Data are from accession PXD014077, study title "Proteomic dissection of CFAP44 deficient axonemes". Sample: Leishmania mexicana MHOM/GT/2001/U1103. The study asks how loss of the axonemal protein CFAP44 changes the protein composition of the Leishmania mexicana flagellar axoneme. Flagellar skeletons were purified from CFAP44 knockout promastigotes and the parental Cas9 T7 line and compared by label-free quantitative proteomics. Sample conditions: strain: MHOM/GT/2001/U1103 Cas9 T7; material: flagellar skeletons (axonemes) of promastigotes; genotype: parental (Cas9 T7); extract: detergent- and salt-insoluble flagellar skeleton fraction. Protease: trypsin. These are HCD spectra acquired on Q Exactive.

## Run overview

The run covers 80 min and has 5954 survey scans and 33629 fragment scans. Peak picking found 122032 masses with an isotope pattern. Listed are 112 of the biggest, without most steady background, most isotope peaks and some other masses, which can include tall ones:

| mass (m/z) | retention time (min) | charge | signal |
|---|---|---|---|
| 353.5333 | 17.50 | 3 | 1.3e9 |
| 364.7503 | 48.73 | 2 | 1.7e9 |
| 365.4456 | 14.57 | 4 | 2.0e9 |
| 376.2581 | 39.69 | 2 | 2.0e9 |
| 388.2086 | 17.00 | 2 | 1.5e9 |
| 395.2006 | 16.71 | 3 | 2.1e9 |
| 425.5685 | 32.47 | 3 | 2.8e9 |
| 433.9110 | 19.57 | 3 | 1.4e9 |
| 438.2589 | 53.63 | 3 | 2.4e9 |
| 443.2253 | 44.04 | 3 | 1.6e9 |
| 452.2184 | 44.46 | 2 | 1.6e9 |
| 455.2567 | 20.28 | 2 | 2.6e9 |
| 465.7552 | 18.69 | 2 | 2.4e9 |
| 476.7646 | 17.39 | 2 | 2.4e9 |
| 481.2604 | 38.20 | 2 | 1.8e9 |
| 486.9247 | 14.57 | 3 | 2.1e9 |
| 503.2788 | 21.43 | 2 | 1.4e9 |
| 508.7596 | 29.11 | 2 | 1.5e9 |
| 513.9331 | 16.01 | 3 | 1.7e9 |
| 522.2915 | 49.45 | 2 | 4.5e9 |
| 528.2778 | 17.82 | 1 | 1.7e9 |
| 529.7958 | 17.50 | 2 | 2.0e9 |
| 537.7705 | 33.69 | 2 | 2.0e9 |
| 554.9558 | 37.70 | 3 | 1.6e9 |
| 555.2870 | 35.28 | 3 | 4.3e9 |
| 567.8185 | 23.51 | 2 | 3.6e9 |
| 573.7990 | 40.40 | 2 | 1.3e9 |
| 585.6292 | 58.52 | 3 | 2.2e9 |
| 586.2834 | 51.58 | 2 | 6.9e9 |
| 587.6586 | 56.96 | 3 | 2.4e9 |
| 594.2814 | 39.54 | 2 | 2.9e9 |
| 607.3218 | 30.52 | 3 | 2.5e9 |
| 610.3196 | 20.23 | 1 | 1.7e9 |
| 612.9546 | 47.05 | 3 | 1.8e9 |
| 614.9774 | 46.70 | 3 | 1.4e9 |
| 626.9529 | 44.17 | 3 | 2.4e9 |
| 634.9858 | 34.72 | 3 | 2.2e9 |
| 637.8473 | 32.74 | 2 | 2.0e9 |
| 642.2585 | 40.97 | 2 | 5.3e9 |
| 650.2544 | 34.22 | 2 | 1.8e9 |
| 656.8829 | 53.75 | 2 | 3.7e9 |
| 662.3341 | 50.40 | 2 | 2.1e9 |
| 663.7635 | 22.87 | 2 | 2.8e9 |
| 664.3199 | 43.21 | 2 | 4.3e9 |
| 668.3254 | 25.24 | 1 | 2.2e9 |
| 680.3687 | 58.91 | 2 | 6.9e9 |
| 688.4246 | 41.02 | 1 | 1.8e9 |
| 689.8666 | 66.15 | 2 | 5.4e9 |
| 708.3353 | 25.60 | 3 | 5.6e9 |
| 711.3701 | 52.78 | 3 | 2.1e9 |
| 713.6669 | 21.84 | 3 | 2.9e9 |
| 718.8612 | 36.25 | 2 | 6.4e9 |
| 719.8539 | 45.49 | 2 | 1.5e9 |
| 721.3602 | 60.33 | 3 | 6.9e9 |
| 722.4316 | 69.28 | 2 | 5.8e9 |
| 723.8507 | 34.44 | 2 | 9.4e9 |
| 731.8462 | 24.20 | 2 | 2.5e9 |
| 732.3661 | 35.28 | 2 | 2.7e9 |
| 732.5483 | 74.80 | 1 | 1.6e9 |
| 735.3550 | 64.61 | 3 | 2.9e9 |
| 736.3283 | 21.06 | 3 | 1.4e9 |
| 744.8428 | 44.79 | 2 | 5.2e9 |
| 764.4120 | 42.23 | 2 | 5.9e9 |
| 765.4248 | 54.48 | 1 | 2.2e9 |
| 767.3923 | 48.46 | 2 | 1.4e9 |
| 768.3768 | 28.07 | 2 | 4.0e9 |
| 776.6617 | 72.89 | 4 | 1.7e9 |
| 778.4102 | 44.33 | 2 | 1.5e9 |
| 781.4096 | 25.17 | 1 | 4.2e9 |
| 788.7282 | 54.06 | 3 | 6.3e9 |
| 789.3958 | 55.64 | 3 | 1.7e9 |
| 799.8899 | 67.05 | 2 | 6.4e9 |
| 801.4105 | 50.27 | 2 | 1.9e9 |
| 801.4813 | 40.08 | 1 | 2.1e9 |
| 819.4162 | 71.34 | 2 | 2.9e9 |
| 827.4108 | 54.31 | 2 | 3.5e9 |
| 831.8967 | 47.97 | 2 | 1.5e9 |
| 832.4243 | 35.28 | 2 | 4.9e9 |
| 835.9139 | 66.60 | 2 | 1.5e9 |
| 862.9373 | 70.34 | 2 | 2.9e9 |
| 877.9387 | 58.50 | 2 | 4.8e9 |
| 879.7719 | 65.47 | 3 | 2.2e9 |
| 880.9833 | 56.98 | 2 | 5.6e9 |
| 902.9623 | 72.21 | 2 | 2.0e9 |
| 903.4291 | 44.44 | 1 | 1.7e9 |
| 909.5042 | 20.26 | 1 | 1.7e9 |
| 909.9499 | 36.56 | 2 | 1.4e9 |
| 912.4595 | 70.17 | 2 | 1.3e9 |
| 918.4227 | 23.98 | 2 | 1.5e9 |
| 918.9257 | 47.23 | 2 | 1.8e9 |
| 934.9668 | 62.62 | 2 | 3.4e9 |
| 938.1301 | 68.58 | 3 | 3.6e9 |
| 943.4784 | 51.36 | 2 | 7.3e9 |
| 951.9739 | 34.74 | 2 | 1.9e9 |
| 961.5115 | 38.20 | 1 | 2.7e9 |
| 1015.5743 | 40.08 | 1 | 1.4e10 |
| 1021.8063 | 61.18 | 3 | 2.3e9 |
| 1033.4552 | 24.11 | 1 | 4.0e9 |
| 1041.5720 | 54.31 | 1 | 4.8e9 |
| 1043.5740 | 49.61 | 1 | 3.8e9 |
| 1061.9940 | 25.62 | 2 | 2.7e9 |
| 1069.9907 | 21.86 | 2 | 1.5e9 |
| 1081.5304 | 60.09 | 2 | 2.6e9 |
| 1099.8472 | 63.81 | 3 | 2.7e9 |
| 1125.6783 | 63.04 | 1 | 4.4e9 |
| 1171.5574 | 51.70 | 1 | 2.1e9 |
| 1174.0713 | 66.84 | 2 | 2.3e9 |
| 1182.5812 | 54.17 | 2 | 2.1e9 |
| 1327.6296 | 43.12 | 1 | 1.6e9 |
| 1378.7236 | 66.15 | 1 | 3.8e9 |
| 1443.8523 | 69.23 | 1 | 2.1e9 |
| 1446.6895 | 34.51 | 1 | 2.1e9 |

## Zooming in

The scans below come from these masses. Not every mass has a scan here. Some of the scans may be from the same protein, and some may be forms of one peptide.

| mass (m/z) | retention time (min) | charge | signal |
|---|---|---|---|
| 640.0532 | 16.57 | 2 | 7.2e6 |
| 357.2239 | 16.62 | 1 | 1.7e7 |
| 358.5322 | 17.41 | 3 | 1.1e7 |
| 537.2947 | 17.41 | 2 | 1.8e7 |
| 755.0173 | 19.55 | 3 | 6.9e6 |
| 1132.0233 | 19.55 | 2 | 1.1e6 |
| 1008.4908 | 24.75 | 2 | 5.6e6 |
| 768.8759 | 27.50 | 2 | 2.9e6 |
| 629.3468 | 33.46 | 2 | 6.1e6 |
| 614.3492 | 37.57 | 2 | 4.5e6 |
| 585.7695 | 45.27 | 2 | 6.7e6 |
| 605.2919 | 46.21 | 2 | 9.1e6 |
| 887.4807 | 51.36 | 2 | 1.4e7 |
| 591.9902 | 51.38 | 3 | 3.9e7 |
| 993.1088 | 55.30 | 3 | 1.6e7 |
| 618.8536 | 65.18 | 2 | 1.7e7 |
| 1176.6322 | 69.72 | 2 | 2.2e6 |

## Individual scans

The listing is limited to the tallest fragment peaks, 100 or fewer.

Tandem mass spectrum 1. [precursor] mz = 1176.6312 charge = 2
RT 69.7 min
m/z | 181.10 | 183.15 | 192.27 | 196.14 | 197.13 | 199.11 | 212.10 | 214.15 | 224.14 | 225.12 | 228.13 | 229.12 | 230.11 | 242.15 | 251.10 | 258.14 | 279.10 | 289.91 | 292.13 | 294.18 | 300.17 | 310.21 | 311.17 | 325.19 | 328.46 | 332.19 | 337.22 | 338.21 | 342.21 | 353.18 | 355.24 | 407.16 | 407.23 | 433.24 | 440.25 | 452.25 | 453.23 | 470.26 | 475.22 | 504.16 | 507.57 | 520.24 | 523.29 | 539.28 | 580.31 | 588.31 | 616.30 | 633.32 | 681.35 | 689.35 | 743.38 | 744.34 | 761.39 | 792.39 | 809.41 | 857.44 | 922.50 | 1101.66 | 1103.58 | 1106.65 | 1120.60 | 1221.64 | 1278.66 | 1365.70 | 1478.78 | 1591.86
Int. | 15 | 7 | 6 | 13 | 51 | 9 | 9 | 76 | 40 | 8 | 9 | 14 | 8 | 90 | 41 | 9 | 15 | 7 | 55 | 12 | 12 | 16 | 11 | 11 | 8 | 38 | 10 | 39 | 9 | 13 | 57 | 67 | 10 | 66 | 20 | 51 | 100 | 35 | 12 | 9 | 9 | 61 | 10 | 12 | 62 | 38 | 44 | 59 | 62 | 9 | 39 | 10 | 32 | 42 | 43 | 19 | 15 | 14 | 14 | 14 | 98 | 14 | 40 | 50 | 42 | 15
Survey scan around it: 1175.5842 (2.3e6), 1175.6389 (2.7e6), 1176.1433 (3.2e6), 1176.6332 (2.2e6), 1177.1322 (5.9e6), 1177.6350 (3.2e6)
Peptide: QLIDYQLISGTPTIQTFTGQK - 99%
Protein: Thioredoxin domain-containing protein (LMXM_32_1280, E9B3W3)
Marked peaks: int. TP-H2O (181.10) | int. TP (199.11) | int. QT-H2O (212.10) | a2 (214.15) | b2-H2O (224.14) | b2-NH3 (225.12) | int. ID (229.12) | int. QT (230.11) | b2 (242.15) | int. DY-CO (251.10) | y2-NH3 (258.14) | int. DY (279.10) | int. YQ (292.13) | y3 (332.19) | b3-H2O (337.22) | b3-NH3 (338.21) | b3 (355.24) | int. DYQ (407.16) | y4 (433.24) | int. PTIQ (440.25) | b4-H2O (452.25) | b4-NH3 (453.23) | b4 (470.26) | int. IDYQ (520.24) | y5 (580.31) | b5-NH3 (616.30) | b5 (633.32) | y6 (681.35) | b6-H2O (743.38) | b6 (761.39) | y7-NH3 (792.39) | y7 (809.41) | b7-NH3 (857.44) | y8 (922.50) | y10-NH3 (1103.58) | y10 (1120.60) | y11 (1221.64) | y12 (1278.66) | y13 (1365.70) | y14 (1478.78) | y15 (1591.86)

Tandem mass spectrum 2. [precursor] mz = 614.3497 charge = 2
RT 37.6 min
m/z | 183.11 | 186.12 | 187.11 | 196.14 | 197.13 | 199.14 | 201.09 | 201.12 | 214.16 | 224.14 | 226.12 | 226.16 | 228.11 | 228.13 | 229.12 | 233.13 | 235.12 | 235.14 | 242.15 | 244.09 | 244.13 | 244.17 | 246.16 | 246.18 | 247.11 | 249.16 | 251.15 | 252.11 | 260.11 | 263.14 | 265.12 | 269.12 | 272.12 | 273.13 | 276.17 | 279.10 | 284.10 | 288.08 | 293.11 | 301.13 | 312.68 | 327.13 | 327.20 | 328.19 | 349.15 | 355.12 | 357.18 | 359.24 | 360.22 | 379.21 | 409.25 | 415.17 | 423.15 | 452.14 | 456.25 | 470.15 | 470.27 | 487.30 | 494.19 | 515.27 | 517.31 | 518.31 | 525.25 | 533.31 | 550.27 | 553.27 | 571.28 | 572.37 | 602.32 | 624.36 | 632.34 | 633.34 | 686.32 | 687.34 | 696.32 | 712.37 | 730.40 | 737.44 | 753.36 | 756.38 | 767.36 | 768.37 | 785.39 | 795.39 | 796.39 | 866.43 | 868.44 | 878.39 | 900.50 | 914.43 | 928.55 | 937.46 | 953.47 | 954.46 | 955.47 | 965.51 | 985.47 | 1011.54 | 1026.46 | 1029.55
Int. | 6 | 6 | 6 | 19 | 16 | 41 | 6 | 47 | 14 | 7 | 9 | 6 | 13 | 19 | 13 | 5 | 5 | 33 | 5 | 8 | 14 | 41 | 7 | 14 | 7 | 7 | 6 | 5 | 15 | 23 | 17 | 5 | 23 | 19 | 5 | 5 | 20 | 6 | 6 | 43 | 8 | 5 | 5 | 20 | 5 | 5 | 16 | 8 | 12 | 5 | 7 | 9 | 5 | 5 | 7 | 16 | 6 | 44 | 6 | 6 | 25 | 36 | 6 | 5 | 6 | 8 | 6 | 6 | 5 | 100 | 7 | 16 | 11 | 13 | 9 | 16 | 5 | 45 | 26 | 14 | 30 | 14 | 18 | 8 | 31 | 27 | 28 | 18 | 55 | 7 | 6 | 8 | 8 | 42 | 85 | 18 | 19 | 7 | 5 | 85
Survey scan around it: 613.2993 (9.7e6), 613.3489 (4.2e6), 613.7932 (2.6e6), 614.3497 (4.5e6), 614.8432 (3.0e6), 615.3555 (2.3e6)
Peptide: VVEYLHQLAR - 99%
Protein: Uncharacterized protein (LMXM_31_3340, E9B3B7)
Marked peaks: b2 (199.14) | y2 (246.16) | y5 2+ (312.68) | b3 (328.19) | y3 (359.24) | int. LHQ (379.21) | y4-NH3 (470.27) | y4 (487.30) | y5 (624.36) | y6 (737.44) | y7 (900.50) | b8-NH3 (965.51) | y8-H2O (1011.54) | y8 (1029.55)
Likely interfering peptide: DGVSAYDQLTR [z=2] - b3 (272.12) | y2 (276.17) | y4 (517.31) | y5 (632.34) | y7 (866.43) | y8 (953.47)

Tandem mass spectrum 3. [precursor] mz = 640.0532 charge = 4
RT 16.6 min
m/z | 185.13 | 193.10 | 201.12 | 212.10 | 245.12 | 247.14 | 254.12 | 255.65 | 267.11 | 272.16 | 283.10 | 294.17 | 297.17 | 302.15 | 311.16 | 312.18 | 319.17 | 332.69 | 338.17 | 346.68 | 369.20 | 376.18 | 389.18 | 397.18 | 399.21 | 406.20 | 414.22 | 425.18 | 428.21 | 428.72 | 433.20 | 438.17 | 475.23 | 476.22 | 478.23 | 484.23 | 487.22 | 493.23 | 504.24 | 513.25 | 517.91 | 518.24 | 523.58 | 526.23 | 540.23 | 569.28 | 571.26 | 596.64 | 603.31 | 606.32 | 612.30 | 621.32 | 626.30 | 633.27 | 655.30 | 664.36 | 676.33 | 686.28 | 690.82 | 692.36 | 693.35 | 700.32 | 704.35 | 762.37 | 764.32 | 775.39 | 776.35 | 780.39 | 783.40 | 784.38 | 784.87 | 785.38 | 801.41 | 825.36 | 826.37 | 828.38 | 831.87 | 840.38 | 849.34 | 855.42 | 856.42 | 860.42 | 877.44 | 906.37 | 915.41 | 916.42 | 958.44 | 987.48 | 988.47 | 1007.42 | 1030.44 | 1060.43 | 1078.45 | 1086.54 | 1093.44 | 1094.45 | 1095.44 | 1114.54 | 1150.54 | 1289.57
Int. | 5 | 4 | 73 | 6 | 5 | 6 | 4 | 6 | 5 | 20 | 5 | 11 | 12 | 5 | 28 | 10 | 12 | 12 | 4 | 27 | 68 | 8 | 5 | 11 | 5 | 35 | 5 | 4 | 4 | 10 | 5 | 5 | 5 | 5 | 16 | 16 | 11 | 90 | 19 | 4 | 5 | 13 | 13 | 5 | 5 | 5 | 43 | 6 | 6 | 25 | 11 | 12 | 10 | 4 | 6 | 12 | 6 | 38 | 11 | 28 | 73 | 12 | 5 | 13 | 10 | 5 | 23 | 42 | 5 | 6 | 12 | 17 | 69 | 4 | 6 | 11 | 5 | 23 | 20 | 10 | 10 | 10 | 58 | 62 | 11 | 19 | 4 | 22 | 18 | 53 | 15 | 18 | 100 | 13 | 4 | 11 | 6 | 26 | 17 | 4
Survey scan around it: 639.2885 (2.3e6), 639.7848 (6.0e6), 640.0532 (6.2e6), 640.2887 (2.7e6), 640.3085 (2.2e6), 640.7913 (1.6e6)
Peptide: HRAQQAYTSAHEGNQPSSLSSGSR isolated at M+1 - 99%
Protein: Uncharacterized protein (LMXM_31_3340, E9B3B7)
Marked peaks: y2-NH3 (245.12) | b2 (294.17) | y3-NH3 (302.15) | b5 2+ (311.16) | y3 (319.17) | b6 2+ (346.68) | y4-NH3 (389.18) | int. TSAH (397.18) | y4 (406.20) | int. SAHE (425.18) | b7 2+ (428.21) | b7 2+ isotope (428.72) | int. HEGN (438.17) | y5-H2O (475.23) | y5 (493.23) | b9-H2O 2+ (513.25) | b14 3+ (517.91) | b14 3+ isotope (518.24) | b5-H2O (603.31) | y6 (606.32) | b5 (621.32) | b11 2+ (626.30) | a6 (664.36) | y7-NH3 (676.33) | b12 2+ (690.82) | b6 (692.36) | y7 (693.35) | y8-H2O (762.37) | b14 2+ (776.35) | y8 (780.39) | b15-NH3 2+ (831.87) | b15 2+ (840.38) | b7 (855.42) | b7 isotope (856.42) | y9 (877.44) | y10-H2O (987.48) | y10-NH3 (988.47) | a10 (1086.54) | b10 (1114.54)

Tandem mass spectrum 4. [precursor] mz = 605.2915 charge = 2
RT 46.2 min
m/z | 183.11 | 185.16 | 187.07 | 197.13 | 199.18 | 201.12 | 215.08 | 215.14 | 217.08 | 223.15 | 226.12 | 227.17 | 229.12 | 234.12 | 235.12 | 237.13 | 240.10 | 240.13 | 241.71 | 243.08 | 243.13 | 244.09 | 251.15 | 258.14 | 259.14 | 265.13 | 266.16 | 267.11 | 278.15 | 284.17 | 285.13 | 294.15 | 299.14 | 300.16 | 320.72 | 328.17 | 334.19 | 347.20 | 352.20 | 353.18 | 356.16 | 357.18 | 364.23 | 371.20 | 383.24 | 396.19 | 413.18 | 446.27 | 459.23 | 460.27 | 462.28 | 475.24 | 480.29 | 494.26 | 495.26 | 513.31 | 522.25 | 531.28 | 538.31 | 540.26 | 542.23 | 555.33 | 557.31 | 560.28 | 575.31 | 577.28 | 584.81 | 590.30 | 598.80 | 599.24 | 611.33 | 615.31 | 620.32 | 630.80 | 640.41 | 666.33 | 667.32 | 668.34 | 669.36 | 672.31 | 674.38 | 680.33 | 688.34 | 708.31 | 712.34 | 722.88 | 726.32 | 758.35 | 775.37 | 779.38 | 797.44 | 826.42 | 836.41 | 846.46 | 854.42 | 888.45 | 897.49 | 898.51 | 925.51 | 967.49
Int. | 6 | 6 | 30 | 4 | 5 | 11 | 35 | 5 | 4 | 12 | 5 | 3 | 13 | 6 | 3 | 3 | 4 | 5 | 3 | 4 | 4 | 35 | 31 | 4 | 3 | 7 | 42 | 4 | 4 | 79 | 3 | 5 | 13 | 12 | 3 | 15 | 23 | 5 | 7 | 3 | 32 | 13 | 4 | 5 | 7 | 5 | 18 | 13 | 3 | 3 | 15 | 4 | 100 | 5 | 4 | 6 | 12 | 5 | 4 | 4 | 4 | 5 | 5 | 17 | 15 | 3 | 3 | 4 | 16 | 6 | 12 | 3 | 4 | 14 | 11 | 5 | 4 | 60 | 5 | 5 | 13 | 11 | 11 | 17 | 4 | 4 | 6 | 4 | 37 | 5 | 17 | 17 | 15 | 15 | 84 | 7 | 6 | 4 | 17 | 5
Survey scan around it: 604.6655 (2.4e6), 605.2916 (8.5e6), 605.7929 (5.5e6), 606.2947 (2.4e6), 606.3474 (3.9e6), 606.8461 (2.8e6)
Peptide: C(+39.99)VIGEGMPVHK - 75%
Protein: Heat shock protein DNAJ (LMXM_22_0080, E9AVJ3), if the peptide is right
Marked peaks: a2 (215.08) | b2 (243.08) | int. GEG (244.09) | y2-H2O (266.16) | y2 (284.17) | int. IGE (300.16) | a3 (328.17) | int. PVH (334.19) | b3 (356.16) | int. IGEG (357.18) | y3 (383.24) | b4 (413.18) | y4-H2O (462.28) | y4 (480.29) | b5 (542.23) | b6 (599.24) | y5 (611.33) | y7-H2O (779.38) | y8-H2O (836.41) | y8 (854.42) | y9 (967.49)

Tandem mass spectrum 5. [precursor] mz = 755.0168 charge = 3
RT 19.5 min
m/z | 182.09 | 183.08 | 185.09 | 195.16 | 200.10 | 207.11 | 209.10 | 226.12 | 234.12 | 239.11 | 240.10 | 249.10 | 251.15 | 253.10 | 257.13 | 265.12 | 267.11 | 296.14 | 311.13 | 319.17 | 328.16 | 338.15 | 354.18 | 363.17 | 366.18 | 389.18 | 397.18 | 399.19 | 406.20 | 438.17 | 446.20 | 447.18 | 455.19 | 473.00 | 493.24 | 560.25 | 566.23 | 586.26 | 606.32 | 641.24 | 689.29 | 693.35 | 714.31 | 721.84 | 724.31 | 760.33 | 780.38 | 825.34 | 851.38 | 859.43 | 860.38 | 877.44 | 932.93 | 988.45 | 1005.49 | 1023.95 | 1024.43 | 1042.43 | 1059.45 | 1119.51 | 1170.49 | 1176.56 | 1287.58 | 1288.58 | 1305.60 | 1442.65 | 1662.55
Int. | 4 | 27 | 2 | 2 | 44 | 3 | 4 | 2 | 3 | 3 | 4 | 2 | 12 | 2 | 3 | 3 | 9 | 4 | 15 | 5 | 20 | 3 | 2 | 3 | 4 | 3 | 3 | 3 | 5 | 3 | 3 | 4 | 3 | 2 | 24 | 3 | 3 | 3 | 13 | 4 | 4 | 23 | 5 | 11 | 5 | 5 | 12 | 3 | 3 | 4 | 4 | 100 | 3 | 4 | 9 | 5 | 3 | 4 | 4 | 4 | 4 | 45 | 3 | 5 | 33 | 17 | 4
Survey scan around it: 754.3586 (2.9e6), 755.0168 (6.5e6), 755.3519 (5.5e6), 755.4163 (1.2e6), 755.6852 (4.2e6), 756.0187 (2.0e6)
Peptide: AQQAYTSAHEGNQPSSLSSGSR - 99%
Protein: Uncharacterized protein (LMXM_31_3340, E9B3B7)
Marked peaks: b2-H2O (182.09) | b2-NH3 (183.08) | int. PS (185.09) | b2 (200.10) | int. AH (209.10) | int. QP (226.12) | int. HE-CO (239.11) | int. HE-H2O (249.10) | int. QQ (257.13) | int. YT (265.12) | int. HE (267.11) | int. SAH (296.14) | b3-NH3 (311.13) | y3 (319.17) | b3 (328.16) | int. AHE (338.15) | int. QAY (363.17) | y4-NH3 (389.18) | int. TSAH (397.18) | b4 (399.19) | y4 (406.20) | y5 (493.24) | y6 (606.32) | y7 (693.35) | y14 2+ (721.84) | y8 (780.38) | y17 2+ (851.38) | y9-H2O (859.43) | y9 (877.44) | y18 2+ (932.93) | y10-NH3 (988.45) | y10 (1005.49) | y20-NH3 2+ (1023.95) | y12 (1176.56) | y13-H2O (1287.58) | y13-NH3 (1288.58) | y13 (1305.60) | y14 (1442.65)

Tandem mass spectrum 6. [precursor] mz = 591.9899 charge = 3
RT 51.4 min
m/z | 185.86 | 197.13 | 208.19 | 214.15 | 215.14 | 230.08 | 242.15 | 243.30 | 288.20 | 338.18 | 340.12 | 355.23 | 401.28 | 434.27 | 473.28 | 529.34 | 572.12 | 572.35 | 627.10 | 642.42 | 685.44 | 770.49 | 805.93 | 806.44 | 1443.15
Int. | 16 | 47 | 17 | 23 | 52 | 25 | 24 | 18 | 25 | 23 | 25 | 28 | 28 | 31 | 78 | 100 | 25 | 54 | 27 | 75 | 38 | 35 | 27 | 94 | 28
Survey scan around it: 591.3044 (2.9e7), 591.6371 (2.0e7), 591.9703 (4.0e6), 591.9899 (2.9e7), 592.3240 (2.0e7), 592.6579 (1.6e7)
Peptide: YPDRIETEQLQLLR - 90%
Protein: Heat shock protein DNAJ (LMXM_22_0080, E9AVJ3)
Marked peaks: y2 (288.20) | int. LQL (355.23) | y3 (401.28) | y4 (529.34) | y5 (642.42) | y6 (770.49) | y13 2+ (805.93)

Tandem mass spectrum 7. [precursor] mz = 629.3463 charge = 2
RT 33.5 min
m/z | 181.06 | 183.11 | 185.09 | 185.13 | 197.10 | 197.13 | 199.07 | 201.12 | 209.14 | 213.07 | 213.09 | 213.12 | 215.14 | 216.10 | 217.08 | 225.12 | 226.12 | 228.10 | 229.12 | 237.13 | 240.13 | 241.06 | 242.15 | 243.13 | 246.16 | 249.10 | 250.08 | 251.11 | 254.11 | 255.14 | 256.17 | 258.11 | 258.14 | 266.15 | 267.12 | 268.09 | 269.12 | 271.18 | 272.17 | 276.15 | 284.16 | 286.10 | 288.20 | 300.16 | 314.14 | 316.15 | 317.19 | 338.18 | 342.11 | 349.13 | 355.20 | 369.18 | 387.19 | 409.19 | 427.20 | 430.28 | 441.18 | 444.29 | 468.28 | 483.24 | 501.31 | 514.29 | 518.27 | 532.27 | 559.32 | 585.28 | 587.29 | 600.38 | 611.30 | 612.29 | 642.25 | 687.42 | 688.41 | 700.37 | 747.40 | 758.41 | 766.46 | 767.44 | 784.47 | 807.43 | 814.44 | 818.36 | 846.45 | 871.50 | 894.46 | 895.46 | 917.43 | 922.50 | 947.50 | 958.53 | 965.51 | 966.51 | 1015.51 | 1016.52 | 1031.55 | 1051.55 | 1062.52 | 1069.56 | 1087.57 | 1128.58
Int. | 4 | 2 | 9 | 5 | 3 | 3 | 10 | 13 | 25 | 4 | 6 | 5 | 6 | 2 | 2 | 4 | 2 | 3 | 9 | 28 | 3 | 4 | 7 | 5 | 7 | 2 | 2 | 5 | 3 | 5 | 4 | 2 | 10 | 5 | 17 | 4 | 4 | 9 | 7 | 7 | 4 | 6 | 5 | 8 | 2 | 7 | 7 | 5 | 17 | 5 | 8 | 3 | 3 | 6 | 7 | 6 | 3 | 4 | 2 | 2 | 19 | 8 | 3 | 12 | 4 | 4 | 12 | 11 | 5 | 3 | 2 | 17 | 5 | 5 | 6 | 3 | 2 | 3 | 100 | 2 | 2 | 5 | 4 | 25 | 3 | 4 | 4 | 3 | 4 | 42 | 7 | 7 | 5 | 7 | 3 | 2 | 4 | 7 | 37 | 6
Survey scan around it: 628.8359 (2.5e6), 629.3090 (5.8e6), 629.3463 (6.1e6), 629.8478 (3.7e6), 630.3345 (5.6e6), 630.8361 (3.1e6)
Peptide: AVESSPSVALAAR - 99%
Protein: Uncharacterized protein (LMXM_31_3340, E9B3B7)
Marked peaks: int. SVA-H2O (240.13) | y2 (246.16) | int. ALA (256.17) | int. SVA (258.14) | int. PSV-H2O (266.15) | int. PSV (284.16) | b3 (300.16) | int. VES (316.15) | y3 (317.19) | int. PSVA (355.20) | b4-H2O (369.18) | b4 (387.19) | y4 (430.28) | int. PSVAL (468.28) | y5 (501.31) | y6 (600.38) | y7 (687.42) | y8-H2O (766.46) | y8-NH3 (767.44) | y8 (784.47) | y9 (871.50) | y10 (958.53) | y11-H2O (1069.56) | y11 (1087.57)

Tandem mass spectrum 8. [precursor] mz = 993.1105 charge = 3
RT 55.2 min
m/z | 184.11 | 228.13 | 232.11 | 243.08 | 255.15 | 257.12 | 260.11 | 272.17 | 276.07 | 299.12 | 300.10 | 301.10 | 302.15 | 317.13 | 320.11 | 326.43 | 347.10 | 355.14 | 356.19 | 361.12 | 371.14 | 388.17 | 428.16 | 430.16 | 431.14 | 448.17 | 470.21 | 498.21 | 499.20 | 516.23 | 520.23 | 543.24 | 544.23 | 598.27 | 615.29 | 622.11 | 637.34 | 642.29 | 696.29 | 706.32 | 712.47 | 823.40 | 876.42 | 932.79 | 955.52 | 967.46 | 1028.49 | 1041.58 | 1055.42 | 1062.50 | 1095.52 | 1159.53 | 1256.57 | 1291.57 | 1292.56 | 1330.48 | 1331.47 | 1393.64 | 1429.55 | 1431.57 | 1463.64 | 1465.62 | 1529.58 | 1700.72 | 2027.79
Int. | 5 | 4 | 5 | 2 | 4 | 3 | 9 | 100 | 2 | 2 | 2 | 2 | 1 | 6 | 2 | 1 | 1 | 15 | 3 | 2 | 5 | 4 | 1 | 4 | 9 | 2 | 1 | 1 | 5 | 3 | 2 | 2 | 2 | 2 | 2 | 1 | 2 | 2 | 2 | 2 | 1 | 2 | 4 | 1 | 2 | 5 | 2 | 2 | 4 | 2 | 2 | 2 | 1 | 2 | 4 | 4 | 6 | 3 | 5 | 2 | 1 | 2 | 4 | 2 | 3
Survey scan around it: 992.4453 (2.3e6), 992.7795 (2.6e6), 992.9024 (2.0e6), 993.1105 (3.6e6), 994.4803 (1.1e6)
Peptide: QMGMIVQQMQVVC(+57.02)DAC(+57.02)QGSGEHIDPR isolated at M+3 - 85%
Protein: Heat shock protein DNAJ (LMXM_22_0080, E9AVJ3)
Marked peaks: int. VQ (228.13) | a2 (232.11) | b2-NH3 (243.08) | y2-NH3 (255.15) | int. QQ (257.12) | b2 (260.11) | y2 (272.17) | int. C(+57.02)D (276.07) | b3-H2O (299.12) | b3-NH3 (300.10) | int. GMI (302.15) | b3 (317.13) | int. MGM (320.11) | int. C(+57.02)DA (347.10) | int. VQQ (356.19) | int. QQM (388.17) | b4-H2O (430.16) | b4-NH3 (431.14) | b4 (448.17) | b5-H2O (543.24) | b5-NH3 (544.23) | y5 (637.34) | y7 (823.40) | y9 (967.46) | y10 (1095.52) | y15 (1700.72)

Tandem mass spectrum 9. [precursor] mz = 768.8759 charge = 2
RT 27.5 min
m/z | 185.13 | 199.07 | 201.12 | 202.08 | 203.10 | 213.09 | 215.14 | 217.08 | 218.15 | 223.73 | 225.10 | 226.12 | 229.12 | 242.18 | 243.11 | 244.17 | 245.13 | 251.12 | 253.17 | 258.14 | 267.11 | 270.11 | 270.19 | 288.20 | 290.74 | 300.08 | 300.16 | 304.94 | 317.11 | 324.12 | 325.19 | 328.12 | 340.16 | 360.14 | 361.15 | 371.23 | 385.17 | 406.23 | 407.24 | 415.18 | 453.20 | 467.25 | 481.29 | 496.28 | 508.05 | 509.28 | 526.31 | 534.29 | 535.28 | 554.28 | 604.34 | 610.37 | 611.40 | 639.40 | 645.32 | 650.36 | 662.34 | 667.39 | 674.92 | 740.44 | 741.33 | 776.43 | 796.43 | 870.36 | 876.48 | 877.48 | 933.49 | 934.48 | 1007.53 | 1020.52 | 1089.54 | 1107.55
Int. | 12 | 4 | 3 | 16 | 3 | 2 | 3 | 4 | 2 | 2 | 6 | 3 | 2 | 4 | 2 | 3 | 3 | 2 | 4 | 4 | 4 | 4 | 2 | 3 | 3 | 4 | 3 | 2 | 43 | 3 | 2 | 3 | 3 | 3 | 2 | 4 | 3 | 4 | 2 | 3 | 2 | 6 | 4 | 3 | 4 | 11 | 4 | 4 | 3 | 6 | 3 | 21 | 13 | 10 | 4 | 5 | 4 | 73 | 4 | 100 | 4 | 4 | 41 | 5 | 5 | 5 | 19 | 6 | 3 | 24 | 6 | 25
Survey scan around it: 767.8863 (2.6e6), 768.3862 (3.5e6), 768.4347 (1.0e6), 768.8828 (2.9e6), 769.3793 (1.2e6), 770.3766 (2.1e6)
Peptide: SNDLSSHEGPPQLR - 99%
Protein: Uncharacterized protein (LMXM_31_3340, E9B3B7)
Marked peaks: int. LS (201.12) | b2 (202.08) | int. SH (225.10) | int. PQ (226.12) | int. DL (229.12) | int. HE (267.11) | y2-H2O (270.19) | y2 (288.20) | b3-NH3 (300.08) | b3 (317.11) | y8 2+ (467.25) | y4-NH3 (496.28) | y10 2+ (554.28) | y5 (610.37) | y6-NH3 (650.36) | y6 (667.39) | y7 (796.43) | b8 (870.36) | y8 (933.49) | y9 (1020.52) | y10-H2O (1089.54) | y10 (1107.55)

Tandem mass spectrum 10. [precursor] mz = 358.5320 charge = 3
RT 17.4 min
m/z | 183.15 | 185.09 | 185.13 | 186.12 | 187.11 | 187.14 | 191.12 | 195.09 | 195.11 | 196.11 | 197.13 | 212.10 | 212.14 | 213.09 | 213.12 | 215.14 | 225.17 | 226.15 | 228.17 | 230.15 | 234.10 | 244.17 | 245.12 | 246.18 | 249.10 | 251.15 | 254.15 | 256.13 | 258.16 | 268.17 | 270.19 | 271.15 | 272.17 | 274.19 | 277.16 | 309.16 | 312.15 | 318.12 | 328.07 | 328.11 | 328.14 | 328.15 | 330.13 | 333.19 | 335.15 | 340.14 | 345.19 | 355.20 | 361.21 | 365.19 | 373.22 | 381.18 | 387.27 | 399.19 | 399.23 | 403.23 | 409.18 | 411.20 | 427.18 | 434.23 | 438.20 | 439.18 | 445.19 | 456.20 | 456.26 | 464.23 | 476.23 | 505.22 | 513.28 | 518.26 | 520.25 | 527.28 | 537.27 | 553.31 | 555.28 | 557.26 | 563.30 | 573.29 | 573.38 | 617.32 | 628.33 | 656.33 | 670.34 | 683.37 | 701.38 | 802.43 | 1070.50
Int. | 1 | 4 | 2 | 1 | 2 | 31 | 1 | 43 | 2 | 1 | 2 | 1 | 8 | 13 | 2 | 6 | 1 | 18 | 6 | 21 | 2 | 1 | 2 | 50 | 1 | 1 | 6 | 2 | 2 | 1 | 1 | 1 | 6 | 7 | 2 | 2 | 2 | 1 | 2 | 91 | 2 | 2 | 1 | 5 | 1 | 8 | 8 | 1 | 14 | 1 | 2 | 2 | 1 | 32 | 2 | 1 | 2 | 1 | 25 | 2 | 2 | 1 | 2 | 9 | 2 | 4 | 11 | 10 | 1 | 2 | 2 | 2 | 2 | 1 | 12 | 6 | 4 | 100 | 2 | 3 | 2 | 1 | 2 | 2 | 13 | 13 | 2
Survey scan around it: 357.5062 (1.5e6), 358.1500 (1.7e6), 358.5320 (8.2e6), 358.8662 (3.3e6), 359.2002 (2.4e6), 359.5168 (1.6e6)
Peptide: GTITKPDDVK - 99%
Protein: Heat shock protein DNAJ (LMXM_22_0080, E9AVJ3)
Marked peaks: y2-H2O (228.17) | a3 (244.17) | y2 (246.18) | b3-H2O (254.15) | int. PDD (328.11) | b4-H2O (355.20) | y3 (361.21) | int. PDDV (427.18) | y4 (476.23) | y5-H2O (555.28) | y5 (573.29) | y6-H2O (683.37) | y6 (701.38) | y7 (802.43)

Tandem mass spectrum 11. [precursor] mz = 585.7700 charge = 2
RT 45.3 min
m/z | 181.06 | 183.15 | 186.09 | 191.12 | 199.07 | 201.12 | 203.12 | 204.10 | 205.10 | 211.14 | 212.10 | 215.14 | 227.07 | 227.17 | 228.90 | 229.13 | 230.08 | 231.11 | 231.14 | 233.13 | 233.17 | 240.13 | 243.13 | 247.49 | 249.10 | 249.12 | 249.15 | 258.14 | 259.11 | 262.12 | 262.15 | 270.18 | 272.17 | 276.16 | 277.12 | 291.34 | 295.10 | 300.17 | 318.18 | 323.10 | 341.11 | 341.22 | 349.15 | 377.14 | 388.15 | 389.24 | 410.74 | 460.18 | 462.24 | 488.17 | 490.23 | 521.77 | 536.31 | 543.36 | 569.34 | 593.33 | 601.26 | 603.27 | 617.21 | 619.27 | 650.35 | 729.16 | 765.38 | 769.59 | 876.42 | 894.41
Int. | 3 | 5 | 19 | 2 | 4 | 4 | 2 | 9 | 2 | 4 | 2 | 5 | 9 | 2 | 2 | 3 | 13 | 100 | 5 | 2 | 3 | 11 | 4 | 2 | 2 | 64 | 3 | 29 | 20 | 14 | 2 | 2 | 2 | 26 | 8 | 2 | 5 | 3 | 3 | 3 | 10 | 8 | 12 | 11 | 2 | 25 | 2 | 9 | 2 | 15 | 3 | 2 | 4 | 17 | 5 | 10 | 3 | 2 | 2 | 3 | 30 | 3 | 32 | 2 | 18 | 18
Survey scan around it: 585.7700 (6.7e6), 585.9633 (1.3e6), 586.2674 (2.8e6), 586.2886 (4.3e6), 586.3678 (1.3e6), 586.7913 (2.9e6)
Peptide: EFEDGGFLEK - 99%
Protein: Thioredoxin domain-containing protein (LMXM_32_1280, E9B3W3)
Marked peaks: int. GF (205.10) | int. LE-CO (215.14) | int. DGG (230.08) | int. LE (243.13) | a2 (249.12) | y2-H2O (258.14) | b2-H2O (259.11) | int. GGF (262.12) | y2 (276.16) | b2 (277.12) | int. GFL (318.18) | int. DGGF (377.14) | b3-H2O (388.15) | y3 (389.24) | y4 (536.31) | y5 (593.33) | b6-H2O (617.21) | y6 (650.35) | y7 (765.38) | y8-H2O (876.42) | y8 (894.41)

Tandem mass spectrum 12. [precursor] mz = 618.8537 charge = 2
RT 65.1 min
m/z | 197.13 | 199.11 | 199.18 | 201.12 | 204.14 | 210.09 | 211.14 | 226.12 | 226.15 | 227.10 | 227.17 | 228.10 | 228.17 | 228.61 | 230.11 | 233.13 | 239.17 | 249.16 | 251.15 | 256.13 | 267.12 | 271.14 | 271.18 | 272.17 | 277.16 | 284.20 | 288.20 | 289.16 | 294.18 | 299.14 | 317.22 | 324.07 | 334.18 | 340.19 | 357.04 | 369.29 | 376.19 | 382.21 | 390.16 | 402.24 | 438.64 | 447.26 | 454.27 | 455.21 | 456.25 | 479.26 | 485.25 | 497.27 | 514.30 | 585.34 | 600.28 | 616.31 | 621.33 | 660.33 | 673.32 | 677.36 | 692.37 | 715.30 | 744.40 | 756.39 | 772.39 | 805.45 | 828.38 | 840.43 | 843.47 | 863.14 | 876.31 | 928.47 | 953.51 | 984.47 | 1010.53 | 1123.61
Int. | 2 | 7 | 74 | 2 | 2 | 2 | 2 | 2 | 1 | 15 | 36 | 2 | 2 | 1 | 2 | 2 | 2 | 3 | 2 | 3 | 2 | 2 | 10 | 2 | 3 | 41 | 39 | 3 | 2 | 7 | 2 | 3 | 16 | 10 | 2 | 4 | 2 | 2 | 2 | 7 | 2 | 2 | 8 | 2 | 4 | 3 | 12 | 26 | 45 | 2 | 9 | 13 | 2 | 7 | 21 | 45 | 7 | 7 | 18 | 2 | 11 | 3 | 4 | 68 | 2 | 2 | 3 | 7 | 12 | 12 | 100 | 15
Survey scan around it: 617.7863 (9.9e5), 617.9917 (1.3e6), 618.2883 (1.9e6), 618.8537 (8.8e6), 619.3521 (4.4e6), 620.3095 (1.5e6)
Peptide: LLGLYYPELR - 99%
Protein: Uncharacterized protein (LMXM_31_3340, E9B3B7)
Marked peaks: int. PE-CO (199.11) | a2 (199.18) | int. PE (227.10) | b2 (227.17) | int. LY-CO (249.16) | y2-NH3 (271.18) | int. LY (277.16) | b3 (284.20) | y2 (288.20) | int. GLY (334.18) | int. PEL (340.19) | int. YPE (390.16) | int. LGLY (447.26) | y4-NH3 (497.27) | y4 (514.30) | y5-NH3 (660.33) | y5 (677.36) | y6 (840.43) | y7 (953.51) | y8 (1010.53) | y9 (1123.61)

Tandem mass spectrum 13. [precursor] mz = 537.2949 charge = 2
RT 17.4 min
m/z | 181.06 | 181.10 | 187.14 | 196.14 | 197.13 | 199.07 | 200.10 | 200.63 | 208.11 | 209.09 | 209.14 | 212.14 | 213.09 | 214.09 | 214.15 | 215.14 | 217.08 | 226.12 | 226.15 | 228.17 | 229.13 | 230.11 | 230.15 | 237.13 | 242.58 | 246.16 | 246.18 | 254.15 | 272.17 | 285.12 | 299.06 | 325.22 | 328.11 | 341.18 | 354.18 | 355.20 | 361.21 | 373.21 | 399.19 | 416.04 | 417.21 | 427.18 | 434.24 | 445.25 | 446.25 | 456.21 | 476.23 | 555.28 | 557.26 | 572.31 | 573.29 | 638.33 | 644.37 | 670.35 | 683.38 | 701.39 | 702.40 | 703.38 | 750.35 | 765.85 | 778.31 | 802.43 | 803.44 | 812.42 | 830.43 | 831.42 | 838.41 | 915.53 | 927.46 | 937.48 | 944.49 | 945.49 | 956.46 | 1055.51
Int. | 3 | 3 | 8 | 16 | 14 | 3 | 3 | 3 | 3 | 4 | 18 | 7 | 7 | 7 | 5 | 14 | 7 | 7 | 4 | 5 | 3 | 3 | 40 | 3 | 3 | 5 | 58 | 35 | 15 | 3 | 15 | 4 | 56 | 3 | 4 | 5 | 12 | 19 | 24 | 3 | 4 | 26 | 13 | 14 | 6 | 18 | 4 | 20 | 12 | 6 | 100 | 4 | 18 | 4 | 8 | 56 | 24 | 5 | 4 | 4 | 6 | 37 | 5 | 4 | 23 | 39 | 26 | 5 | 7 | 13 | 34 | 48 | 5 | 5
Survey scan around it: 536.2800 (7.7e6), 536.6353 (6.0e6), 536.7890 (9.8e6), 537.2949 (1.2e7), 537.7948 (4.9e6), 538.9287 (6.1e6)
Same neutral mass as scan 10, at another charge and at about the same time. Shared peaks include scan 10's y2, y3, y4, y5, y6 and y7.
Peptide: GTITKPDDVK - 99%
Protein: Heat shock protein DNAJ (LMXM_22_0080, E9AVJ3)
Marked peaks: y2-H2O (228.17) | y2 (246.18) | b3-H2O (254.15) | int. PDD (328.11) | int. KPD (341.18) | b4-H2O (355.20) | y3 (361.21) | b4 (373.21) | int. PDDV (427.18) | int. KPDD (456.21) | y4 (476.23) | y5-H2O (555.28) | y5 (573.29) | y6 (701.39) | y7 (802.43)

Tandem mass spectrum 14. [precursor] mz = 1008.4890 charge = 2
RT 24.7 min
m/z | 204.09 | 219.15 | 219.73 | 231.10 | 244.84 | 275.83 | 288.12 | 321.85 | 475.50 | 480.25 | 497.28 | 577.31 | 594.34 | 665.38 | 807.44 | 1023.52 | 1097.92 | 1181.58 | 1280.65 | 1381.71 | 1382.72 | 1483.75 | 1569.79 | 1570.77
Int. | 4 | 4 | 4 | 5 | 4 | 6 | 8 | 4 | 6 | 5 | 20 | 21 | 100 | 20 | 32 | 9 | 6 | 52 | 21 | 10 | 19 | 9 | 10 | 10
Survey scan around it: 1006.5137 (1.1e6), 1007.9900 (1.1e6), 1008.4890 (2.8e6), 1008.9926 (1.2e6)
Peptide: STEGASTTVSATDAAAPPPQR isolated at M+1 - 90%
Protein: Uncharacterized protein (LMXM_31_3340, E9B3B7)
Marked peaks: int. TE (231.10) | int. TEG (288.12) | y4-NH3 (480.25) | y4 (497.28) | y5-NH3 (577.31) | y5 (594.34) | y6 (665.38) | y8 (807.44) | y10 (1023.52) | y12 (1181.58) | y13 (1280.65) | y14 (1381.71) | y14 isotope (1382.72) | y16 (1569.79)

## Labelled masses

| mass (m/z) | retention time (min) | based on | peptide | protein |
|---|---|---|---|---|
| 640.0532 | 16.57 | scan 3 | HRAQQAYTSAHEGNQPSSLSSGSR isolated at M+1 | Uncharacterized protein (E9B3B7) |
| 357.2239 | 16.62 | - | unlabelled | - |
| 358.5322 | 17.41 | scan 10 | GTITKPDDVK | Heat shock protein DNAJ (E9AVJ3) |
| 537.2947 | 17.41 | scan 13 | GTITKPDDVK | Heat shock protein DNAJ (E9AVJ3) |
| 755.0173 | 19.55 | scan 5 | AQQAYTSAHEGNQPSSLSSGSR | Uncharacterized protein (E9B3B7) |
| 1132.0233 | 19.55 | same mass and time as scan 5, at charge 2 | AQQAYTSAHEGNQPSSLSSGSR | Uncharacterized protein (E9B3B7) |
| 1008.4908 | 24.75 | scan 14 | STEGASTTVSATDAAAPPPQR isolated at M+1 | Uncharacterized protein (E9B3B7) |
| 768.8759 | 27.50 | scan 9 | SNDLSSHEGPPQLR | Uncharacterized protein (E9B3B7) |
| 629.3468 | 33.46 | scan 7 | AVESSPSVALAAR | Uncharacterized protein (E9B3B7) |
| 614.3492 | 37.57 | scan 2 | VVEYLHQLAR | Uncharacterized protein (E9B3B7) |
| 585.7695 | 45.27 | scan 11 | EFEDGGFLEK | Thioredoxin domain-containing protein (E9B3W3) |
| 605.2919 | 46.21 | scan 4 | C(+39.99)VIGEGMPVHK (uncertain) | Heat shock protein DNAJ (E9AVJ3), if the peptide is right |
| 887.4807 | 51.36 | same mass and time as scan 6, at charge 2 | YPDRIETEQLQLLR | Heat shock protein DNAJ (E9AVJ3) |
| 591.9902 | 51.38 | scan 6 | YPDRIETEQLQLLR | Heat shock protein DNAJ (E9AVJ3) |
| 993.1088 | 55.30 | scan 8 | QMGMIVQQMQVVC(+57.02)DAC(+57.02)QGSGEHIDPR isolated at M+3 | Heat shock protein DNAJ (E9AVJ3) |
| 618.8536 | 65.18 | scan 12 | LLGLYYPELR | Uncharacterized protein (E9B3B7) |
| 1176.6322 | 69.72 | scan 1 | QLIDYQLISGTPTIQTFTGQK | Thioredoxin domain-containing protein (E9B3W3) |

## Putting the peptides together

- Scans 1 and 11: 2 peptides of Thioredoxin domain-containing protein (LMXM_32_1280, E9B3W3). These scans cover residues 40-49 and 120-140 of its 167 residues.
- Scans 2, 3, 5, 7, 9, 12 and 14: 7 peptides of Uncharacterized protein (LMXM_31_3340, E9B3B7). These scans cover residues 46-69, 389-398, 409-429, 531-544, 659-668 and 688-700 of its 1112 residues.
- Scans 6, 8, 10 and 13: 3 peptides of Heat shock protein DNAJ (LMXM_22_0080, E9AVJ3). These scans cover residues 96-121, 224-233 and 260-273 of its 328 residues. Scan 4 may belong here too.